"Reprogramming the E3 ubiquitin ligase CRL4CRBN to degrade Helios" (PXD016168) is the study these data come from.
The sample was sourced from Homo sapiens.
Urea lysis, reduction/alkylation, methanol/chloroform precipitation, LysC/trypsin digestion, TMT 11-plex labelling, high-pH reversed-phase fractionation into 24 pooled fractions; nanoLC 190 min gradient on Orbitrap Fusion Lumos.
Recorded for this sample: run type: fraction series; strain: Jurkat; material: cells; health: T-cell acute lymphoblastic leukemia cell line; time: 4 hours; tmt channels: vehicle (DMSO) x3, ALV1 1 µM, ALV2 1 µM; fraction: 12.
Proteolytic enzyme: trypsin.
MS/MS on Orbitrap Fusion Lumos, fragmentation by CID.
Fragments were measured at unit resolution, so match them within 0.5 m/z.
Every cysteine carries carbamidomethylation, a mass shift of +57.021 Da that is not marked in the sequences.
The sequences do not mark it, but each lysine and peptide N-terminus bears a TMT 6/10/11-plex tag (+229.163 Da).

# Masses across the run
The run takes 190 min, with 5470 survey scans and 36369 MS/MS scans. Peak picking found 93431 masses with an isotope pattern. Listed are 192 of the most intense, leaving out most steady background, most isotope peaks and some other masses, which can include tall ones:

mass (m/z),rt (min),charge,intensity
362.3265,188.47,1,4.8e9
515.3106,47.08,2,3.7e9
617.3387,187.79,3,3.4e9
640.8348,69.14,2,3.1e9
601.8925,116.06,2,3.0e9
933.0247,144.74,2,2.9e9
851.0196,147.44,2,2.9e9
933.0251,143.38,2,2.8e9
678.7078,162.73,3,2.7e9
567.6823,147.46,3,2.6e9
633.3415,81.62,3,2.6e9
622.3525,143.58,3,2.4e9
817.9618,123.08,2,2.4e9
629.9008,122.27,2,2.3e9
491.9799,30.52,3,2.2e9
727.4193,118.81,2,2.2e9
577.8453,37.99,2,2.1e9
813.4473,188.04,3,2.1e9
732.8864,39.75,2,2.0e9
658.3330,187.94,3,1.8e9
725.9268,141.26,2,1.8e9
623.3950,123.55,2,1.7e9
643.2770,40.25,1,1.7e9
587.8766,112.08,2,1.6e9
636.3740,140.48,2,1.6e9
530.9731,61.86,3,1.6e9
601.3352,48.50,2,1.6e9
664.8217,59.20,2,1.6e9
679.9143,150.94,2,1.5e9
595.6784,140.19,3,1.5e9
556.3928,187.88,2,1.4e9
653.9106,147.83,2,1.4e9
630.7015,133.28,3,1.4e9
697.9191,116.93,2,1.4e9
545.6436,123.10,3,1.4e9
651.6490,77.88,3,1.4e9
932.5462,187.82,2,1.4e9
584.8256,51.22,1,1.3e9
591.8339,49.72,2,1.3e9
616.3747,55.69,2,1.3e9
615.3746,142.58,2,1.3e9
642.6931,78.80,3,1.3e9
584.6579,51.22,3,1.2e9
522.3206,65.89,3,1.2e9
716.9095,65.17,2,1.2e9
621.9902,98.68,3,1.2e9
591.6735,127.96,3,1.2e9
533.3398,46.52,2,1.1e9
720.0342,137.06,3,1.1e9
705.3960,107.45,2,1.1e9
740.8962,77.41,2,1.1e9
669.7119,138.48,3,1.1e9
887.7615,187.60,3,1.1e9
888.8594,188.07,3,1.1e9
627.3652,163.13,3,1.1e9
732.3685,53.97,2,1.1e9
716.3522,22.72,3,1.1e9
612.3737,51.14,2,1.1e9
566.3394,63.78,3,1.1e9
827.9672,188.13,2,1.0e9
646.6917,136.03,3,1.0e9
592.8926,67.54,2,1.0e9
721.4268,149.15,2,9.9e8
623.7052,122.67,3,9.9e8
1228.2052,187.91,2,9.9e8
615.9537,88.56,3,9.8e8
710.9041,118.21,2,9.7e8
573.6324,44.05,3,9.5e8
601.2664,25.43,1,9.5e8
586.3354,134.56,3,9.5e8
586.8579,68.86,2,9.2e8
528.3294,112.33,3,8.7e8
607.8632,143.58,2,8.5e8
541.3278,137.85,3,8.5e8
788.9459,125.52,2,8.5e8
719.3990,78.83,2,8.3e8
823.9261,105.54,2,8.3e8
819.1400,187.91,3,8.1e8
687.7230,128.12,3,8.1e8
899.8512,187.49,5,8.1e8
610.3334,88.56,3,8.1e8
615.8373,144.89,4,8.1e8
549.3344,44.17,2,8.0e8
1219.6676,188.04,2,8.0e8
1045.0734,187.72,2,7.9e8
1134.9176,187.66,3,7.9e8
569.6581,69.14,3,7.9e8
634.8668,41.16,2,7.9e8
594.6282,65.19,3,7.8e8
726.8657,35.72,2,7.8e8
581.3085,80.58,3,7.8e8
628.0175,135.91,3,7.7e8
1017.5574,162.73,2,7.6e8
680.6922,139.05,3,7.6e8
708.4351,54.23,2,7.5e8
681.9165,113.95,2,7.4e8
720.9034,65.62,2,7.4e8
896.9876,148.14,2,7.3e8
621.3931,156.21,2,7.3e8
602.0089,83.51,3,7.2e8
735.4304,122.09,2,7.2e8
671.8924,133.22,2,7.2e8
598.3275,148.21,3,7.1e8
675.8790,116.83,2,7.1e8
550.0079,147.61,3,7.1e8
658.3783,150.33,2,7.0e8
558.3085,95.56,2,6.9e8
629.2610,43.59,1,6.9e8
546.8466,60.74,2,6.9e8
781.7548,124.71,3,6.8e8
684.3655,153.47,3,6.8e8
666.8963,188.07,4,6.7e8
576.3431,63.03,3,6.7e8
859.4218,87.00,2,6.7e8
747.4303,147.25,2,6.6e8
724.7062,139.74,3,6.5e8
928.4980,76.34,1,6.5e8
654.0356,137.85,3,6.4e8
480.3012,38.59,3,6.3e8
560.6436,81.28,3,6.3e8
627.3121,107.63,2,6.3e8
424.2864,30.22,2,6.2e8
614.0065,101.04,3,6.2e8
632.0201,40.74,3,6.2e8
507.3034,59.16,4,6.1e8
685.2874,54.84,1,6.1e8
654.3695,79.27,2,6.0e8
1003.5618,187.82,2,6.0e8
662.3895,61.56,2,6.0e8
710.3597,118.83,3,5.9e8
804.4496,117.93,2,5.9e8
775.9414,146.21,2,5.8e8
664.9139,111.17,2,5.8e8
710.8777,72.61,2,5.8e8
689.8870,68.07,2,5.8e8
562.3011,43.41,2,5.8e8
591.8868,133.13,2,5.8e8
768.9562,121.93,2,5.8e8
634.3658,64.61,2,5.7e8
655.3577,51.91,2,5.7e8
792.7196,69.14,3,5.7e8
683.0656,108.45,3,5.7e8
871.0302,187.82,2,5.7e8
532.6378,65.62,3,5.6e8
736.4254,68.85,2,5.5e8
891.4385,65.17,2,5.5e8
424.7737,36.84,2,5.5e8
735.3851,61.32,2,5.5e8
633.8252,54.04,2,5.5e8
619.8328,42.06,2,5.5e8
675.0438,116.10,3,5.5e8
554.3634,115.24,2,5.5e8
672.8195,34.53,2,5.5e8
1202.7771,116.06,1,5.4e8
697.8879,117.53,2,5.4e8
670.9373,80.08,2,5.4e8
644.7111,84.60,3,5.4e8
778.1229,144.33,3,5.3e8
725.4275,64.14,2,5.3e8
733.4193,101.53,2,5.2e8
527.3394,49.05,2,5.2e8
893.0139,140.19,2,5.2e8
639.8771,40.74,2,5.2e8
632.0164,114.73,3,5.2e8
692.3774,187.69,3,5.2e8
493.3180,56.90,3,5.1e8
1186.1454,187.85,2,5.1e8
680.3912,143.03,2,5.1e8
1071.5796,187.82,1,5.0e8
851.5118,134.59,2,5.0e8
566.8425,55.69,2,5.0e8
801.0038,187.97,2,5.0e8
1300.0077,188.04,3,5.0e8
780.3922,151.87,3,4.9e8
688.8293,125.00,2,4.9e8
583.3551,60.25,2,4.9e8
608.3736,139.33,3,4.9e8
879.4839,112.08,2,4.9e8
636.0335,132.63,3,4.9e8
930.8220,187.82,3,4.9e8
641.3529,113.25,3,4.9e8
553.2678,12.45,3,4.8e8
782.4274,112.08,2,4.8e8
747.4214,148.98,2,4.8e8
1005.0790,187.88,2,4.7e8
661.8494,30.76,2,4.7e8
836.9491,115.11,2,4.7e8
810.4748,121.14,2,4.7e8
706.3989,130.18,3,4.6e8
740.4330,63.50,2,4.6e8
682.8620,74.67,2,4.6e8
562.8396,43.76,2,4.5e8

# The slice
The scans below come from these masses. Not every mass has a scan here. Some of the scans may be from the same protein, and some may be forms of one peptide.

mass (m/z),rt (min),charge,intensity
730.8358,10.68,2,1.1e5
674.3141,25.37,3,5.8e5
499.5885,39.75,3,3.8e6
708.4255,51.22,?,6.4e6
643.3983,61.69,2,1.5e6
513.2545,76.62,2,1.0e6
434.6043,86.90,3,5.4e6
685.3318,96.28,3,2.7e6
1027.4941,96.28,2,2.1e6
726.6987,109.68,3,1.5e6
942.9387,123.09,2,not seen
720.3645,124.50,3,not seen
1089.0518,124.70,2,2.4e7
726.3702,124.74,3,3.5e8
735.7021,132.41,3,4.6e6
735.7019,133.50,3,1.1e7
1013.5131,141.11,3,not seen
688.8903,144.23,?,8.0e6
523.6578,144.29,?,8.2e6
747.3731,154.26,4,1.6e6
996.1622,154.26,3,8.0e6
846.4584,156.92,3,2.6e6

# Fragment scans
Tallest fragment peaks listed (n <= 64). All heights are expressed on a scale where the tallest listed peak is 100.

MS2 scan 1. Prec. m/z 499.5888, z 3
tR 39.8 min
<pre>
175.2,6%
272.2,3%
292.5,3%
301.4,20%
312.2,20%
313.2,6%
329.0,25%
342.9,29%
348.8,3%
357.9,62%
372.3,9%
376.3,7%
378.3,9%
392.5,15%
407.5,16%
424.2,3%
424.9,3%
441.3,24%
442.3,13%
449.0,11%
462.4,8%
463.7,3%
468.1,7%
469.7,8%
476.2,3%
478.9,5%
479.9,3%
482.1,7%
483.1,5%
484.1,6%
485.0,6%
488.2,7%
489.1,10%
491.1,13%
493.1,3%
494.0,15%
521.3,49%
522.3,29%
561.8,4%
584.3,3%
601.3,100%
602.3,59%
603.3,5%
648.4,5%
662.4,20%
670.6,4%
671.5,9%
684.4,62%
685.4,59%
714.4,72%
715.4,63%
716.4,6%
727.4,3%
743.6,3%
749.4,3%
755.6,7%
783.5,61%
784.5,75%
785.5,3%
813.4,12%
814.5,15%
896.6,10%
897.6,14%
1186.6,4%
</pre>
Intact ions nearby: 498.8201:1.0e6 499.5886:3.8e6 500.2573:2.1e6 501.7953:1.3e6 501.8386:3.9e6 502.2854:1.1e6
Putative peptide: QYYVLCEHR (confidence 99%)
Identified fragments: {"y1 +R": 175.2, "y2 +H": 312.2, "y3 +E": 441.3, "y4 +C": 601.3, "y4 2+": 301.4, "y5 +L": 714.4, "y5 2+": 357.9, "y6 +V": 813.4, "y6 2+": 407.5, "y7 2+ +Y": 489.1, "b2 +QY": 521.3, "b3 +Y": 684.4, "b3 2+": 342.9, "b4 +V": 783.5, "b4 2+": 392.5, "b5 +L": 896.6, "b5 2+": 449.0, "y3-NH3": 424.2, "y5-H2O 2+": 348.8, "precursor-H2O 3+": 494.0}

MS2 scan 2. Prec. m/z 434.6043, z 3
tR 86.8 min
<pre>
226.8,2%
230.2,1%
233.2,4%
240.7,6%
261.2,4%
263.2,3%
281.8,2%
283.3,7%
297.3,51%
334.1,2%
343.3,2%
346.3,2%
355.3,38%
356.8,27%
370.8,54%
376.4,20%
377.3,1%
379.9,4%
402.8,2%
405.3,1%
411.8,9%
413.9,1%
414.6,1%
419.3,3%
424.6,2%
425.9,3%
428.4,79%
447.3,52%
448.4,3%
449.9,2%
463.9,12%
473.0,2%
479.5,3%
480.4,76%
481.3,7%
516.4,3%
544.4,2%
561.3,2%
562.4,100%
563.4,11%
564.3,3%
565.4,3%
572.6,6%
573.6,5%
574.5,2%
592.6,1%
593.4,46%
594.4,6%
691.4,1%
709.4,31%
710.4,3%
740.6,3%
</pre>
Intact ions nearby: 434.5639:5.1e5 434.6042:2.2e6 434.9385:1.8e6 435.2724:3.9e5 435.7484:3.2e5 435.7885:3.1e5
Putative peptide: LHIFN[Deamidated]AK (confidence 99%)
Identified fragments: {"y1 +K": 376.4, "y2 +A": 447.3, "y3 +N[Deamidated]": 562.4, "y4 +F": 709.4, "y4 2+": 355.3, "y5 2+ +I": 411.8, "b1 +L": 343.3, "b2 2+ +H": 240.7, "b3 +I": 593.4, "b3 2+": 297.3, "b4 +F": 740.6, "b4 2+": 370.8, "b5 2+ +N[Deamidated]": 428.4, "b6 2+ +A": 463.9, "y3-H2O": 544.4, "b2 or y6 2+": 480.4, "y1 13C": 377.3, "y2 13C": 448.4, "y3 13C": 563.4, "b3 13C": 594.4, "y4 13C": 710.4}

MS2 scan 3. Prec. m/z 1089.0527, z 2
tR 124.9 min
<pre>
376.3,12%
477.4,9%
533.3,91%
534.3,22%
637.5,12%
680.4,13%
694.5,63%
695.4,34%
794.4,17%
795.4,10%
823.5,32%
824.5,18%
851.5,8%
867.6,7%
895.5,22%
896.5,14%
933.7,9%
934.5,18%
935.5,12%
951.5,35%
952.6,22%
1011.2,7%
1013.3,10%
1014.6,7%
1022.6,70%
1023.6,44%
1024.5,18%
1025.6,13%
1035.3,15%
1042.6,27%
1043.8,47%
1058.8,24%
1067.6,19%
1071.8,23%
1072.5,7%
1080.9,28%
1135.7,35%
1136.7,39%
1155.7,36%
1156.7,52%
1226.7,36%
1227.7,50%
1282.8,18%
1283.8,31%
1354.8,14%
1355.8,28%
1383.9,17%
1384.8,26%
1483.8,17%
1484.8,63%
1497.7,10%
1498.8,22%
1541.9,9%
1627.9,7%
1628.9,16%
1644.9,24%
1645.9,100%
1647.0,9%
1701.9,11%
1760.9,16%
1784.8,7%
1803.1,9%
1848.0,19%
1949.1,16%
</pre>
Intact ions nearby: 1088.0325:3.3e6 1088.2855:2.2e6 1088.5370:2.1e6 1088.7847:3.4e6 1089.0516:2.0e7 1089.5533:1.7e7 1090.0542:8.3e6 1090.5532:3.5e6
Putative peptide: TSDFNTFLAQEGCTK (confidence 99%)
Identified fragments: {"y1 +K": 376.3, "y2 +T": 477.4, "y3 +C": 637.5, "y4 +G": 694.5, "y5 +E": 823.5, "y6 +Q": 951.5, "y7 +A": 1022.6, "y8 +L": 1135.7, "y9 +F": 1282.8, "y10 +T": 1383.9, "y11 +N": 1497.7, "y12 +F": 1644.9, "b3 +TSD": 533.3, "b4 +F": 680.4, "b5 +N": 794.4, "b6 +T": 895.5, "b7 +F": 1042.6, "b8 +L": 1155.7, "b9 +A": 1226.7, "b10 +Q": 1354.8, "b11 +E": 1483.8, "y6-NH3": 934.5, "y12-NH3": 1627.9, "b14-NH3": 1784.8, "a6": 867.6, "a7": 1014.6, "b3 13C": 534.3, "y4 13C": 695.4, "b5 13C": 795.4, "y5 13C": 824.5, "b6 13C": 896.5, "y6-NH3 13C": 935.5, "y6 13C": 952.6, "y7 13C": 1023.6}

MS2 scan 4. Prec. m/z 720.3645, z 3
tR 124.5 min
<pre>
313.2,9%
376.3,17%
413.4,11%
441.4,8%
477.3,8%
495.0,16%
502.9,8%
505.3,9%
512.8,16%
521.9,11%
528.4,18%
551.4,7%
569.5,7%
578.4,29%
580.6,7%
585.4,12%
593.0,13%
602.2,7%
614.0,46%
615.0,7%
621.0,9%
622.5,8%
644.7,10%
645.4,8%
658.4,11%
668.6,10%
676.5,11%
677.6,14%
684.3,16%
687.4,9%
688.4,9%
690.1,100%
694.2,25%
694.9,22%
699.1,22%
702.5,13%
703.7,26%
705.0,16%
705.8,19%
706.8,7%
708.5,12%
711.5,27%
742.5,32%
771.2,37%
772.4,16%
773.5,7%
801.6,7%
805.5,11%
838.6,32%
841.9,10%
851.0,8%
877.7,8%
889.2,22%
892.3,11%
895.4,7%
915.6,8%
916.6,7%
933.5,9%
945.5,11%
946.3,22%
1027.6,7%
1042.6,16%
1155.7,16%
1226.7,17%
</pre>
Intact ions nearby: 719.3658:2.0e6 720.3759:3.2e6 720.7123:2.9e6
Putative peptide: no confident match

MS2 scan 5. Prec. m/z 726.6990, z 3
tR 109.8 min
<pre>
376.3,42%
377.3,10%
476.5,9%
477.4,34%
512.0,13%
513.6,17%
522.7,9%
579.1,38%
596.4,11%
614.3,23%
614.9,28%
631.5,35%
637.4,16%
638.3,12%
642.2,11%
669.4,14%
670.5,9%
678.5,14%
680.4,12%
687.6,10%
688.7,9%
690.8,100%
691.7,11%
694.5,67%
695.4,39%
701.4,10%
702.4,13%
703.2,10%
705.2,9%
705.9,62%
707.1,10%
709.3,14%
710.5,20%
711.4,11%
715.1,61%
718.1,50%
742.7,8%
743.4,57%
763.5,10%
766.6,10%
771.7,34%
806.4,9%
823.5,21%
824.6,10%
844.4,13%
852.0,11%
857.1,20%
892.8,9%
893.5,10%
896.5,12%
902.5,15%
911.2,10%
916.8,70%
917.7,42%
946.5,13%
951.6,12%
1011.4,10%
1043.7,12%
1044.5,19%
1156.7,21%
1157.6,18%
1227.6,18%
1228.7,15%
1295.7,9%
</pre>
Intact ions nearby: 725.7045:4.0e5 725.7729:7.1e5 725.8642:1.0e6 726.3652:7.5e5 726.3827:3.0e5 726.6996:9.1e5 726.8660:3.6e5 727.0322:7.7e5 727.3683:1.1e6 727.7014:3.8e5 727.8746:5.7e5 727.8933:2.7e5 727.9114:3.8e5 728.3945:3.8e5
Compared with scan 3, the neutral mass is about 0.98 Da heavier. The peaks in common include that scan's b4, y1, y2, y3, y4, y5 and y6.
Putative peptide: TSDFN[Deamidated]TFLAQEGCTK (confidence 95%)
Identified fragments: {"y1 +K": 376.3, "y2 +T": 477.4, "y3 +C": 637.4, "y4 +G": 694.5, "y5 +E": 823.5, "y6 +Q": 951.6, "y6 2+": 476.5, "y7 2+ +A": 512.0, "y9 2+ +FL": 642.2, "b4": 680.4, "b6 +N[Deamidated]T": 896.5, "b7 +F": 1043.7, "b8 +L": 1156.7, "b8 2+": 579.1, "b9 +A": 1227.6, "b9 2+": 614.3, "b10 2+ +Q": 678.5, "b12 2+ +EG": 771.7, "b10-H2O 2+": 669.4, "y1 13C": 377.3, "y4 13C": 695.4, "y5 13C": 824.6, "b8 13C": 1157.6, "b9 13C": 1228.7}

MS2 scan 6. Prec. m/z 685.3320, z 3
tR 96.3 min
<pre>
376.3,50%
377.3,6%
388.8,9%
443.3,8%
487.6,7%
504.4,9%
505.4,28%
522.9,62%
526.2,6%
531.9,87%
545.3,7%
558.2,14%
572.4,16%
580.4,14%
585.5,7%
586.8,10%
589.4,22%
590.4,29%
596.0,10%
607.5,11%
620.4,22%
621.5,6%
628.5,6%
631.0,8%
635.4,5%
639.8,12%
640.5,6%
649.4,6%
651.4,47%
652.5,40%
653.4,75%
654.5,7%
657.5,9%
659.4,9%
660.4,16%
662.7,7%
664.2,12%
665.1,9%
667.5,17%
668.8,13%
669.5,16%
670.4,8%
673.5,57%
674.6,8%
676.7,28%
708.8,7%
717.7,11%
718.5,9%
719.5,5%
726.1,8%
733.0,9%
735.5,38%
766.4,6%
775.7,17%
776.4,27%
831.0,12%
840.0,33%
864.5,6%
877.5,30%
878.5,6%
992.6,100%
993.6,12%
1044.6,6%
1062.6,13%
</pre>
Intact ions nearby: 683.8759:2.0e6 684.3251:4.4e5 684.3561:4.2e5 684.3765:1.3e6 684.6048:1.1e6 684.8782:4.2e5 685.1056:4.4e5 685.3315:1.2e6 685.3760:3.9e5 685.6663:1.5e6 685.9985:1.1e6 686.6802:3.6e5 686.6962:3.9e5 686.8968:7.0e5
Putative peptide: CSLWTDPTEDDEK (confidence 99%)
Identified fragments: {"y1 +K": 376.3, "y2 +E": 505.4, "y3 +D": 620.4, "y4 +D": 735.5, "y5 +E": 864.5, "y7 +PT": 1062.6, "y7 2+": 531.9, "y8 2+ +D": 589.4, "y9 2+ +T": 639.8, "y10 2+ +W": 733.0, "b3 +CSL": 590.4, "b4 +W": 776.4, "b5 +T": 877.5, "b6 +D": 992.6, "b7 2+ +P": 545.3, "b8 2+ +T": 596.0, "b9 2+ +E": 660.4, "b11 2+ +DD": 775.7, "b12 2+ +E": 840.0, "y8-H2O 2+": 580.4, "b3-H2O": 572.4, "b9-H2O 2+": 651.4, "b10-H2O 2+": 708.8, "b11-H2O 2+": 766.4, "b12-H2O 2+": 831.0, "y1 13C": 377.3, "y3 13C": 621.5, "b5 13C": 878.5, "b6 13C": 993.6}

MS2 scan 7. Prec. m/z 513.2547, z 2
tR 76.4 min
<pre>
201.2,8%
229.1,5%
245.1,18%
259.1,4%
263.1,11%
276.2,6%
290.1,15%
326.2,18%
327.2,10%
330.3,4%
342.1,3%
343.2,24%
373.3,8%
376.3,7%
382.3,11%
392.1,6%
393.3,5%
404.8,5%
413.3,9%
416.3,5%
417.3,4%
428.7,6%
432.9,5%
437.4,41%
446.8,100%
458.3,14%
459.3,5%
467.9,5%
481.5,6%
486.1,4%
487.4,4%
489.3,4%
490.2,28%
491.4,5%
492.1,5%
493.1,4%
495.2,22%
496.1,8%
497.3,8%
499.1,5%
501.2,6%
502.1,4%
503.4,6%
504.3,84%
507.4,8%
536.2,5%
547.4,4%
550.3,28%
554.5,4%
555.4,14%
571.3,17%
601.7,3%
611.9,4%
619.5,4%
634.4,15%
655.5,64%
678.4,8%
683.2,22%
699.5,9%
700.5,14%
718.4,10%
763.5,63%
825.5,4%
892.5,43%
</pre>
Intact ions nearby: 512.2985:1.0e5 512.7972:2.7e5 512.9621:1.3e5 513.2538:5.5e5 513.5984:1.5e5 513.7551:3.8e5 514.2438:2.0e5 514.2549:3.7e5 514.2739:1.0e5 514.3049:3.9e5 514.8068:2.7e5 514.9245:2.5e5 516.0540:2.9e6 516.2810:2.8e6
Putative peptide: IFGSEED (confidence 99%)
Identified fragments: {"y2 +ED": 263.1, "y3 +E": 392.1, "y5 +GS": 536.2, "y6 +F": 683.2, "b1 +I": 343.2, "b2 +F": 490.2, "b3 +G": 547.4, "b4 +S": 634.4, "b5 +E": 763.5, "b6 +E": 892.5, "y2-H2O": 245.1, "precursor-H2O 2+": 504.3, "b2 13C": 491.4}

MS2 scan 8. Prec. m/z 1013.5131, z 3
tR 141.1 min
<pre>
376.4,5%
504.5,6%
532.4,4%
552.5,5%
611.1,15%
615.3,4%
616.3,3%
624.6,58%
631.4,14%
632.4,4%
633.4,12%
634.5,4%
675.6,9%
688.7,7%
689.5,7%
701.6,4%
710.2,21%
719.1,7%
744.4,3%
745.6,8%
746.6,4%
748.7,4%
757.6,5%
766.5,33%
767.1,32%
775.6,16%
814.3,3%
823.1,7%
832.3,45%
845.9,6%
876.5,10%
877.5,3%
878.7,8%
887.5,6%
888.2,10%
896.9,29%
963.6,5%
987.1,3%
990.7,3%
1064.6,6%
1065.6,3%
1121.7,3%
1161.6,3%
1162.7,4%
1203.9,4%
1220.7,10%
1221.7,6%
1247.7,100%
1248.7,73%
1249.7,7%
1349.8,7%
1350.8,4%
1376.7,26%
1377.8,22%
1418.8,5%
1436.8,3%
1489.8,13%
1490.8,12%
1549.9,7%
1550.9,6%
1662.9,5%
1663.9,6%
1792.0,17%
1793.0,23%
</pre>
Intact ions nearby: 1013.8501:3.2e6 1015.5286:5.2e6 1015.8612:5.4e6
Putative peptide: NTSVGSTSTGVESILEPCDEIEQK (confidence 99%)
Identified fragments: {"y1 +K": 376.4, "y2 +Q": 504.5, "y3 +E": 633.4, "y6 +DEI": 990.7, "y8 +PC": 1247.7, "y8 2+": 624.6, "y9 +E": 1376.7, "y10 +L": 1489.8, "y10 2+": 745.6, "b3 +NTS": 532.4, "b4 +V": 631.4, "b7 +GST": 876.5, "b8 +S": 963.6, "b9 +T": 1064.6, "b10 +G": 1121.7, "b11 +V": 1220.7, "b11 2+": 611.1, "b12 +E": 1349.8, "b12 2+": 675.6, "b13 +S": 1436.8, "b13 2+": 719.1, "b14 +I": 1549.9, "b14 2+": 775.6, "b15 +L": 1662.9, "b15 2+": 832.3, "b16 +E": 1792.0, "b16 2+": 896.9, "b13-H2O": 1418.8, "b13-H2O 2+": 710.2, "b14-H2O 2+": 766.5, "b15-H2O 2+": 823.1, "b16-H2O 2+": 887.5, "b4 13C": 632.4, "y3 13C": 634.5, "b7 13C": 877.5, "b9 13C": 1065.6, "b11 13C": 1221.7, "y8 13C": 1248.7, "b12 13C": 1350.8, "y9 13C": 1377.8, "y10 13C": 1490.8, "b14 13C": 1550.9, "b15 13C": 1663.9}

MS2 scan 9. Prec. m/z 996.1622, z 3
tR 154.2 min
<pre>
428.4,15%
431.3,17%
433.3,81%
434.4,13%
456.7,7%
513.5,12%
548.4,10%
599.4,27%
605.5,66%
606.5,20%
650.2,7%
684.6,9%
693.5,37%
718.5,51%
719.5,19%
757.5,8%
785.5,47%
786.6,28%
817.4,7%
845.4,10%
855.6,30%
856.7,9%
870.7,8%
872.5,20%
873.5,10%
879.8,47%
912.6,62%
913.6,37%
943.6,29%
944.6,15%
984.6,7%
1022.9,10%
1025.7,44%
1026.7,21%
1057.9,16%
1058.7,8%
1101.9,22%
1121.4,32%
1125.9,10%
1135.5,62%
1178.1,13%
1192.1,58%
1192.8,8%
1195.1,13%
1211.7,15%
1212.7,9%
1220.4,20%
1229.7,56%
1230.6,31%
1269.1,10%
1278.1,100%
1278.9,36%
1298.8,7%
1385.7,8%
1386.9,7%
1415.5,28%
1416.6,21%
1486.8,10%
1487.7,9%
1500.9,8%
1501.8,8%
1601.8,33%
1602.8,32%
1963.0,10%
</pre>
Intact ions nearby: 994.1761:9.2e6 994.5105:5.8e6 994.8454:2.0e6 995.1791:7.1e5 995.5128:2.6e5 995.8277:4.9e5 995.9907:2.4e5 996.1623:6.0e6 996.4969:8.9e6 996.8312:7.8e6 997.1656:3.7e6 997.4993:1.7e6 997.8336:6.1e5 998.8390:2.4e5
Putative peptide: SNPAWSAGGGDWADSSSVLGHLGDGK (confidence 99%)
Identified fragments: {"y2 +GK": 433.3, "y3 +D": 548.4, "y4 +G": 605.5, "y5 +L": 718.5, "y6 +H": 855.6, "y6 2+": 428.4, "y7 +G": 912.6, "y7 2+": 456.7, "y8 +L": 1025.7, "y8 2+": 513.5, "y10 +SV": 1211.7, "y11 +S": 1298.8, "y11 2+": 650.2, "y12 +S": 1385.7, "y12 2+": 693.5, "y13 +D": 1500.9, "y15 2+ +WA": 879.8, "y19 2+": 1022.9, "y21 2+ +SA": 1101.9, "b2 +SN": 431.3, "b4 +PA": 599.4, "b5 +W": 785.5, "b6 +S": 872.5, "b7 +A": 943.6, "b11": 1229.7, "b13 +WA": 1486.8, "b14 +D": 1601.8, "b15 2+ +S": 845.4, "b21 2+": 1135.5, "b22 2+ +L": 1192.1, "b23 2+ +G": 1220.4, "b24 2+ +D": 1278.1, "y15-H2O 2+": 870.7, "a5": 757.5, "y2 13C": 434.4, "y4 13C": 606.5, "y5 13C": 719.5, "y6 13C": 856.7, "b6 13C": 873.5, "y7 13C": 913.6, "b7 13C": 944.6, "y8 13C": 1026.7, "y10 13C": 1212.7, "b11 13C": 1230.6, "y12 13C": 1386.9, "b13 13C": 1487.7, "y13 13C": 1501.8, "b14 13C": 1602.8}

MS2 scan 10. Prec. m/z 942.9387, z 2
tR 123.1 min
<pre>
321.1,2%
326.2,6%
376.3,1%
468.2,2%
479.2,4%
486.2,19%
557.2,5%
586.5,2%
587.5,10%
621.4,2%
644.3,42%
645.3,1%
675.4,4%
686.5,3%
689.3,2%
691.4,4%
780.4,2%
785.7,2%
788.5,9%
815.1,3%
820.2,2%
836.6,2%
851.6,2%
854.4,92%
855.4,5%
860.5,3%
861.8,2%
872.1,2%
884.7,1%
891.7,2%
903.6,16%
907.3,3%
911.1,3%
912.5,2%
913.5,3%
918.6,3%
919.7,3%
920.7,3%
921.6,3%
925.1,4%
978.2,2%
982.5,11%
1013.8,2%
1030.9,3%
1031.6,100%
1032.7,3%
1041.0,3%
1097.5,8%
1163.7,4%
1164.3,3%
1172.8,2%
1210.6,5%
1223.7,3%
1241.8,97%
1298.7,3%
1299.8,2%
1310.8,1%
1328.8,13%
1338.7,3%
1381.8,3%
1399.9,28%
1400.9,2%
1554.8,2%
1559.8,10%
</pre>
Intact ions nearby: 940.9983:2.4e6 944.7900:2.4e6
Putative peptide: TSEQLDQPISACCF (confidence 99%)
Identified fragments: {"y2 +CF": 326.2, "y3 +C": 486.2, "y4 +A": 557.2, "y5 +S": 644.3, "y7 +PI": 854.4, "y8 +Q": 982.5, "y9 +D": 1097.5, "y10 +L": 1210.6, "y11 +Q": 1338.7, "b4": 675.4, "b5 +L": 788.5, "b6 +D": 903.6, "b7 +Q": 1031.6, "b9 +PI": 1241.8, "b10 +S": 1328.8, "b11 +A": 1399.9, "b12 +C": 1559.8, "y3-H2O": 468.2, "y7-H2O": 836.6, "b9-H2O": 1223.7, "b10-H2O": 1310.8, "b11-H2O": 1381.8, "y5 13C": 645.3, "y7 13C": 855.4, "b7 13C": 1032.7, "b11 13C": 1400.9}

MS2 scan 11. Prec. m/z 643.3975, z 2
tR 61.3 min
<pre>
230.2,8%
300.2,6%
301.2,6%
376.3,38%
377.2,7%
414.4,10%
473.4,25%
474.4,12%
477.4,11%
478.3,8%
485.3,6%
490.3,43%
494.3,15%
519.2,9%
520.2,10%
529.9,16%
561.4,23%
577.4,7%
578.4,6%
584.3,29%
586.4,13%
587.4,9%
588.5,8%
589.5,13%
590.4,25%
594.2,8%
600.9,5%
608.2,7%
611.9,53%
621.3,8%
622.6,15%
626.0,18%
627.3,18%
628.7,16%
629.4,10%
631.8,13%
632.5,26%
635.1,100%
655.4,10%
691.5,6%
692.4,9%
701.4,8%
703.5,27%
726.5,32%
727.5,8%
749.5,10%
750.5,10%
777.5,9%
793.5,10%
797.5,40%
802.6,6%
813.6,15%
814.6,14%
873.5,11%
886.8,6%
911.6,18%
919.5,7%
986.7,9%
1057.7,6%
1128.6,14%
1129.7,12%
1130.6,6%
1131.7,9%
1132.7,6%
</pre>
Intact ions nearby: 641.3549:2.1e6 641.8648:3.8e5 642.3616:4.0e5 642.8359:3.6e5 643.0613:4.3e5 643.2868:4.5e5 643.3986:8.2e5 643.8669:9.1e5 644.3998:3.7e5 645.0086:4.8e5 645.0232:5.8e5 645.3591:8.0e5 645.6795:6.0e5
Putative peptide: DQNILPK (confidence 25%); alternatively DGALVQPK (confidence 15%); alternatively FLPPEPK (confidence 10%)
The fragments do not clearly separate these candidates.
Identified fragments (top candidate): {"y1 +K": 376.3, "y2 +P": 473.4, "y3 +L": 586.4, "y5 or b5": 813.6, "y1 13C": 377.2}

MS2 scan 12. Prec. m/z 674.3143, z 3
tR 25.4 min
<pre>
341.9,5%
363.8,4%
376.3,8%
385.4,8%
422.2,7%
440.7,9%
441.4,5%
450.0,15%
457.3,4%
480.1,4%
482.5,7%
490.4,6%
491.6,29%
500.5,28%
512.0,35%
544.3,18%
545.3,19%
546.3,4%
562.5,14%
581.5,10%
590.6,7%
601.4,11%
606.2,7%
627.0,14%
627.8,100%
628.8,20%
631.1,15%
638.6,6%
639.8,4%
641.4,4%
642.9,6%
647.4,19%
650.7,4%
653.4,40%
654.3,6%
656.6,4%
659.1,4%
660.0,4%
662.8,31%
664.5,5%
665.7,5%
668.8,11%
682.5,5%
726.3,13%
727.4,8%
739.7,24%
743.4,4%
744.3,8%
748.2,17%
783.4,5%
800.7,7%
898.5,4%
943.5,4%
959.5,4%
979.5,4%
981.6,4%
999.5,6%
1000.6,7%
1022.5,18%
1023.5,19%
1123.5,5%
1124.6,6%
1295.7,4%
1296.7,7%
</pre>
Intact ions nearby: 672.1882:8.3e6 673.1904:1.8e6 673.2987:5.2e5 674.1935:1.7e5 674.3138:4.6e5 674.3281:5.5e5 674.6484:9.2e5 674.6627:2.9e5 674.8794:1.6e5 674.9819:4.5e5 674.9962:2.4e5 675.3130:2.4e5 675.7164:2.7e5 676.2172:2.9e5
Putative peptide: ISDHSETPNM[Oxidation]ELSCR (confidence 99%)
Identified fragments: {"y3 +SCR": 422.2, "y8": 1022.5, "y8 2+": 512.0, "y9 +T": 1123.5, "y9 2+": 562.5, "y10 2+ +E": 627.0, "b3 +ISD": 545.3, "b4 +H": 682.5, "b4 2+": 341.9, "b5 2+ +S": 385.4, "b6 +E": 898.5, "b6 2+": 450.0, "b7 +T": 999.5, "b7 2+": 500.5, "y5-NH3": 647.4, "b7-H2O 2+": 491.6, "precursor-H2O 3+": 668.8, "b3 13C": 546.3}

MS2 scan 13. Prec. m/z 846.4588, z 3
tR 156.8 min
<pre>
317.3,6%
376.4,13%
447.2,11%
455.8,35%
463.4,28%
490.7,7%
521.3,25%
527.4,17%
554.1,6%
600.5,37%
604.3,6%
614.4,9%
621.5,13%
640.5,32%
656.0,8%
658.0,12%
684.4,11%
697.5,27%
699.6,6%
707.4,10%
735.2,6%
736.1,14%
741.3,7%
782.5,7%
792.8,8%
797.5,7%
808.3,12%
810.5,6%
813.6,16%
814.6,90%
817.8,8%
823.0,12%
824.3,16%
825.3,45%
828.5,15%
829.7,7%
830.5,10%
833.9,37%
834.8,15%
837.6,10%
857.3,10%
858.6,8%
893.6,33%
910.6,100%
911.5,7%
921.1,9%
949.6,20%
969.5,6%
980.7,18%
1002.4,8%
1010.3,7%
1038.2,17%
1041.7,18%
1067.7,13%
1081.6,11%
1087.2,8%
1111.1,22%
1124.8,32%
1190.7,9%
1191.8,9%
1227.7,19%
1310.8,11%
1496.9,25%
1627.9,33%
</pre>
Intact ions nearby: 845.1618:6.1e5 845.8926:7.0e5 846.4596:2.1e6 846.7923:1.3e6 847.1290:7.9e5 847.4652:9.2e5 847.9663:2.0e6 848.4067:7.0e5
Putative peptide: SPLLGPVSSGWGEMPNVHSK (confidence 99%)
Identified fragments: {"y1 +K": 376.4, "y2 +S": 463.4, "y3 +H": 600.5, "y4 +V": 699.6, "y5 +N": 813.6, "y6 +P": 910.6, "y6 2+": 455.8, "y7 +M": 1041.7, "y7 2+": 521.3, "y9 +GE": 1227.7, "y10 2+ +W": 707.4, "y11 2+ +G": 736.1, "y13 2+ +SS": 823.0, "y15 2+ +PV": 921.1, "y16 2+ +G": 949.6, "y19 2+ +PLL": 1111.1, "y19 3+": 741.3, "b1 +S": 317.3, "b3 +PL": 527.4, "b4 +L": 640.5, "b5 +G": 697.5, "b7 +PV": 893.6, "b8 +S": 980.7, "b9 +S": 1067.7, "b10 +G": 1124.8, "b11 +W": 1310.8, "b11 2+": 656.0, "b12 2+ +G": 684.4, "b13 +E": 1496.9, "b14 +M": 1627.9, "b14 2+": 814.6, "b17 2+ +PNV": 969.5, "b18 2+ +H": 1038.2, "b19 2+ +S": 1081.6, "b10-H2O 2+": 554.1, "y9 2+ or y15 3+": 614.4, "y6 13C": 911.5}

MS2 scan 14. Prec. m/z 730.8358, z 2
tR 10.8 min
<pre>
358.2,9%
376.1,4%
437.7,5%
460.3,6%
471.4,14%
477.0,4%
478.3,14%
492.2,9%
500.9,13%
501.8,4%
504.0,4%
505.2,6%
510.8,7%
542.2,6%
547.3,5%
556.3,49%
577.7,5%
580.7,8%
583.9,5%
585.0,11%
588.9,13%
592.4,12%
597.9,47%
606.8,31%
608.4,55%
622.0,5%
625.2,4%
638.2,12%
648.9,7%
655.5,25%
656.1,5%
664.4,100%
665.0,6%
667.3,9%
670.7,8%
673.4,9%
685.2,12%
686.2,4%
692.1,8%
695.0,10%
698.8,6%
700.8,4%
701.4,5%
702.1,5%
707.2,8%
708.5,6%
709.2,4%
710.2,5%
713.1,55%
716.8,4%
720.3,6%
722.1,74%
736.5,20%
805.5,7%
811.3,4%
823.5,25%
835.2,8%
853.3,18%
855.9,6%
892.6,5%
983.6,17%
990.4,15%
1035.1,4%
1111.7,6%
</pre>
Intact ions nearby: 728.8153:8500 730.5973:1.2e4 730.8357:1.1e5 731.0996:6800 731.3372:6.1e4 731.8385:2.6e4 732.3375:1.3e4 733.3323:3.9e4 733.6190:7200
Putative peptide: QLHQSCQTDD (confidence 99%)
Identified fragments: {"y4": 478.3, "y5 +C": 638.2, "y7 +QS": 853.3, "y8 +H": 990.4, "b1 +Q": 358.2, "b2 +L": 471.4, "b3 +H": 608.4, "b4 +Q": 736.5, "b5 +S": 823.5, "b6 +C": 983.6, "b7 +Q": 1111.7, "b7 2+": 556.3, "b8 2+ +T": 606.8, "b9 2+ +D": 664.4, "y4-H2O": 460.3, "y6-H2O": 707.2, "y7-H2O": 835.2, "b5-H2O": 805.5, "a4": 708.5, "precursor-H2O 2+": 722.1}

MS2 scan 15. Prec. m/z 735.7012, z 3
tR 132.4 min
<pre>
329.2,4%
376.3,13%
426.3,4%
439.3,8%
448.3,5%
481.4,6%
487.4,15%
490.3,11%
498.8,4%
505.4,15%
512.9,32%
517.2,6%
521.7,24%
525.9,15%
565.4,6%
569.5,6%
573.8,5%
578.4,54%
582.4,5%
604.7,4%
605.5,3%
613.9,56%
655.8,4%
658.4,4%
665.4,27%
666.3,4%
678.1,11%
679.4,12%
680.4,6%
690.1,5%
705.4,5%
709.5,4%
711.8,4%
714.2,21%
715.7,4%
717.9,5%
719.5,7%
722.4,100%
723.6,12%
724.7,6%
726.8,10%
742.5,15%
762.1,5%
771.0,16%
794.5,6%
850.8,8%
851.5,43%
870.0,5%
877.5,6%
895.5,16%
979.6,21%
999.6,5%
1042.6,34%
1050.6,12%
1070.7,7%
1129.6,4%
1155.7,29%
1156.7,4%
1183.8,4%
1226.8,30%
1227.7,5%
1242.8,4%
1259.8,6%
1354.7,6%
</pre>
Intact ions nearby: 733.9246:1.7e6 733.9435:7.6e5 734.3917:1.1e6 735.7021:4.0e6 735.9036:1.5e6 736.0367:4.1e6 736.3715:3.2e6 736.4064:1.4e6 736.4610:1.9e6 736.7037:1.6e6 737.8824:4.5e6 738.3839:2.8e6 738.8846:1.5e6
Compared with scan 3, this peptide measures about 27.99 Da heavier. Recurring here: scan 3's b5, b6, b7, b8, b9, b10 and y1. Moved by the same mass: scan 3's y2 to 505.4, y3 to 665.4, y4 to 722.4, y5 to 851.5, y6 to 979.6.
Putative peptide: TSDFNTFLAQEGCT[Formyl]K (confidence 90%)
Identified fragments: {"y1 +K": 376.3, "y2 +T[Formyl]": 505.4, "y3 +C": 665.4, "y4 +G": 722.4, "y5 +E": 851.5, "y5 2+": 426.3, "y6 +Q": 979.6, "y6 2+": 490.3, "y7 +A": 1050.6, "y7 2+": 525.9, "y8 2+ +L": 582.4, "y9 2+ +F": 655.8, "b5": 794.5, "b6 +T": 895.5, "b7 +F": 1042.6, "b7 2+": 521.7, "b8 +L": 1155.7, "b8 2+": 578.4, "b9 +A": 1226.8, "b9 2+": 613.9, "b10 +Q": 1354.7, "b10 2+": 678.1, "b11 2+ +E": 742.5, "b12 2+ +G": 771.0, "y2-H2O": 487.4, "y4-NH3": 705.4, "b6-H2O": 877.5, "b7-H2O 2+": 512.9, "b12-H2O 2+": 762.1, "y3 13C": 666.3, "y4 13C": 723.6, "b8 13C": 1156.7, "b9 13C": 1227.7}

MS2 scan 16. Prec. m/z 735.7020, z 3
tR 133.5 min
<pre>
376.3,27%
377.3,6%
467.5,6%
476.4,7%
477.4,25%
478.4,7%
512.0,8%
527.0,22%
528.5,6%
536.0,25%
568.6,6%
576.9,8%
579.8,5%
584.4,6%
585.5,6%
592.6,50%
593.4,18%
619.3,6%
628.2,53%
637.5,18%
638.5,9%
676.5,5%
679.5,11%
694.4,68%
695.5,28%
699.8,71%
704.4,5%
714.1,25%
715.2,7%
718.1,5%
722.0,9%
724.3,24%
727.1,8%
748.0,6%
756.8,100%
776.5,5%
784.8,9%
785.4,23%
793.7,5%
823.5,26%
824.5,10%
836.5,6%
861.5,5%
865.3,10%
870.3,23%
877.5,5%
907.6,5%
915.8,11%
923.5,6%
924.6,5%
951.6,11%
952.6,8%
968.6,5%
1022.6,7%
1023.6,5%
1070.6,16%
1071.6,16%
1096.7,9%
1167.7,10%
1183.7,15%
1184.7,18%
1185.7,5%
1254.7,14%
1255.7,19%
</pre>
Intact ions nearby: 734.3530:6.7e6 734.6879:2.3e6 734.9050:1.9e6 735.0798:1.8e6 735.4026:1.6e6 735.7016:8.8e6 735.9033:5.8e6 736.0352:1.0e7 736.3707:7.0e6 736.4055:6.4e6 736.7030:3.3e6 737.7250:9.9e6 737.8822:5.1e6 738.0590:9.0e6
Putative peptide: TSDFNT[Formyl]FLAQEGCTK (confidence 30%); alternatively TS[Formyl]DFNTFLAQEGCTK (confidence 30%); alternatively T[Formyl]SDFNTFLAQEGCTK (confidence 25%)
Localization is not certain.
Identified fragments (top candidate): {"y1 +K": 376.3, "y2 +T": 477.4, "y3 +C": 637.5, "y4 +G": 694.4, "y5 +E": 823.5, "y6 +Q": 951.6, "y6 2+": 476.4, "y7 +A": 1022.6, "y7 2+": 512.0, "y8 2+ +L": 568.6, "b6": 923.5, "b7 +F": 1070.6, "b7 2+": 536.0, "b8 +L": 1183.7, "b8 2+": 592.6, "b9 +A": 1254.7, "b9 2+": 628.2, "b11 2+ +QE": 756.8, "b12 2+ +G": 784.8, "b13 2+ +C": 865.3, "b14 2+ +T": 915.8, "y4-H2O": 676.5, "b7-H2O 2+": 527.0, "y1 13C": 377.3, "y2 13C": 478.4, "y3 13C": 638.5, "y4 13C": 695.5, "y5 13C": 824.5, "y6 13C": 952.6, "y7 13C": 1023.6}

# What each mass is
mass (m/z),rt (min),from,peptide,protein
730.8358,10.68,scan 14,QLHQSCQTDD,COPS2
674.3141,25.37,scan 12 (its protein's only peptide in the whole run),ISDHSETPNM[Oxidation]ELSCR,S100PBP (rests on one peptide)
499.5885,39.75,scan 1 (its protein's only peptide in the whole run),QYYVLCEHR,DDX25 (rests on one peptide)
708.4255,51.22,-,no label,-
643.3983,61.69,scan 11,DQNILPK (only a guess),"CCDC15, if the peptide is right"
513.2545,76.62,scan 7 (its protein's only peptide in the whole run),IFGSEED,ARHGAP15 (rests on one peptide)
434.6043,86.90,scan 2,LHIFN[Deamidated]AK,PHF6
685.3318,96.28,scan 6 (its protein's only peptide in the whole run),CSLWTDPTEDDEK,RNF216 (rests on one peptide)
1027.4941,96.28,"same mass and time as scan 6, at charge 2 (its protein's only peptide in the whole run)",CSLWTDPTEDDEK,RNF216 (rests on one peptide)
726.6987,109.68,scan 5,TSDFN[Deamidated]TFLAQEGCTK,CHORDC1
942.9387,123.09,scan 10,TSEQLDQPISACCF,RAE1
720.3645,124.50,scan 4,no label,-
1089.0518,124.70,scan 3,TSDFNTFLAQEGCTK,CHORDC1
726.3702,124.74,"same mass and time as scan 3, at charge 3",TSDFNTFLAQEGCTK,CHORDC1
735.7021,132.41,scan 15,TSDFNTFLAQEGCT[Formyl]K,CHORDC1
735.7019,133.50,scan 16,TSDFNT[Formyl]FLAQEGCTK (site uncertain),CHORDC1
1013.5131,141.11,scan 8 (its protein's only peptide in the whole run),NTSVGSTSTGVESILEPCDEIEQK,EEIG2 (rests on one peptide)
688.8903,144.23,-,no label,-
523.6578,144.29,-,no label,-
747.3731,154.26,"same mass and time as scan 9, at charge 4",SNPAWSAGGGDWADSSSVLGHLGDGK,TNRC6C
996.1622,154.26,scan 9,SNPAWSAGGGDWADSSSVLGHLGDGK,TNRC6C
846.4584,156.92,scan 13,SPLLGPVSSGWGEMPNVHSK,TNRC6C

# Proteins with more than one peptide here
- Scans 9 and 13: 2 peptides of Trinucleotide repeat-containing gene 6C protein (TNRC6C, Q9HCJ0). These scans cover residues 798-823 and 1000-1019 of its 1936 residues.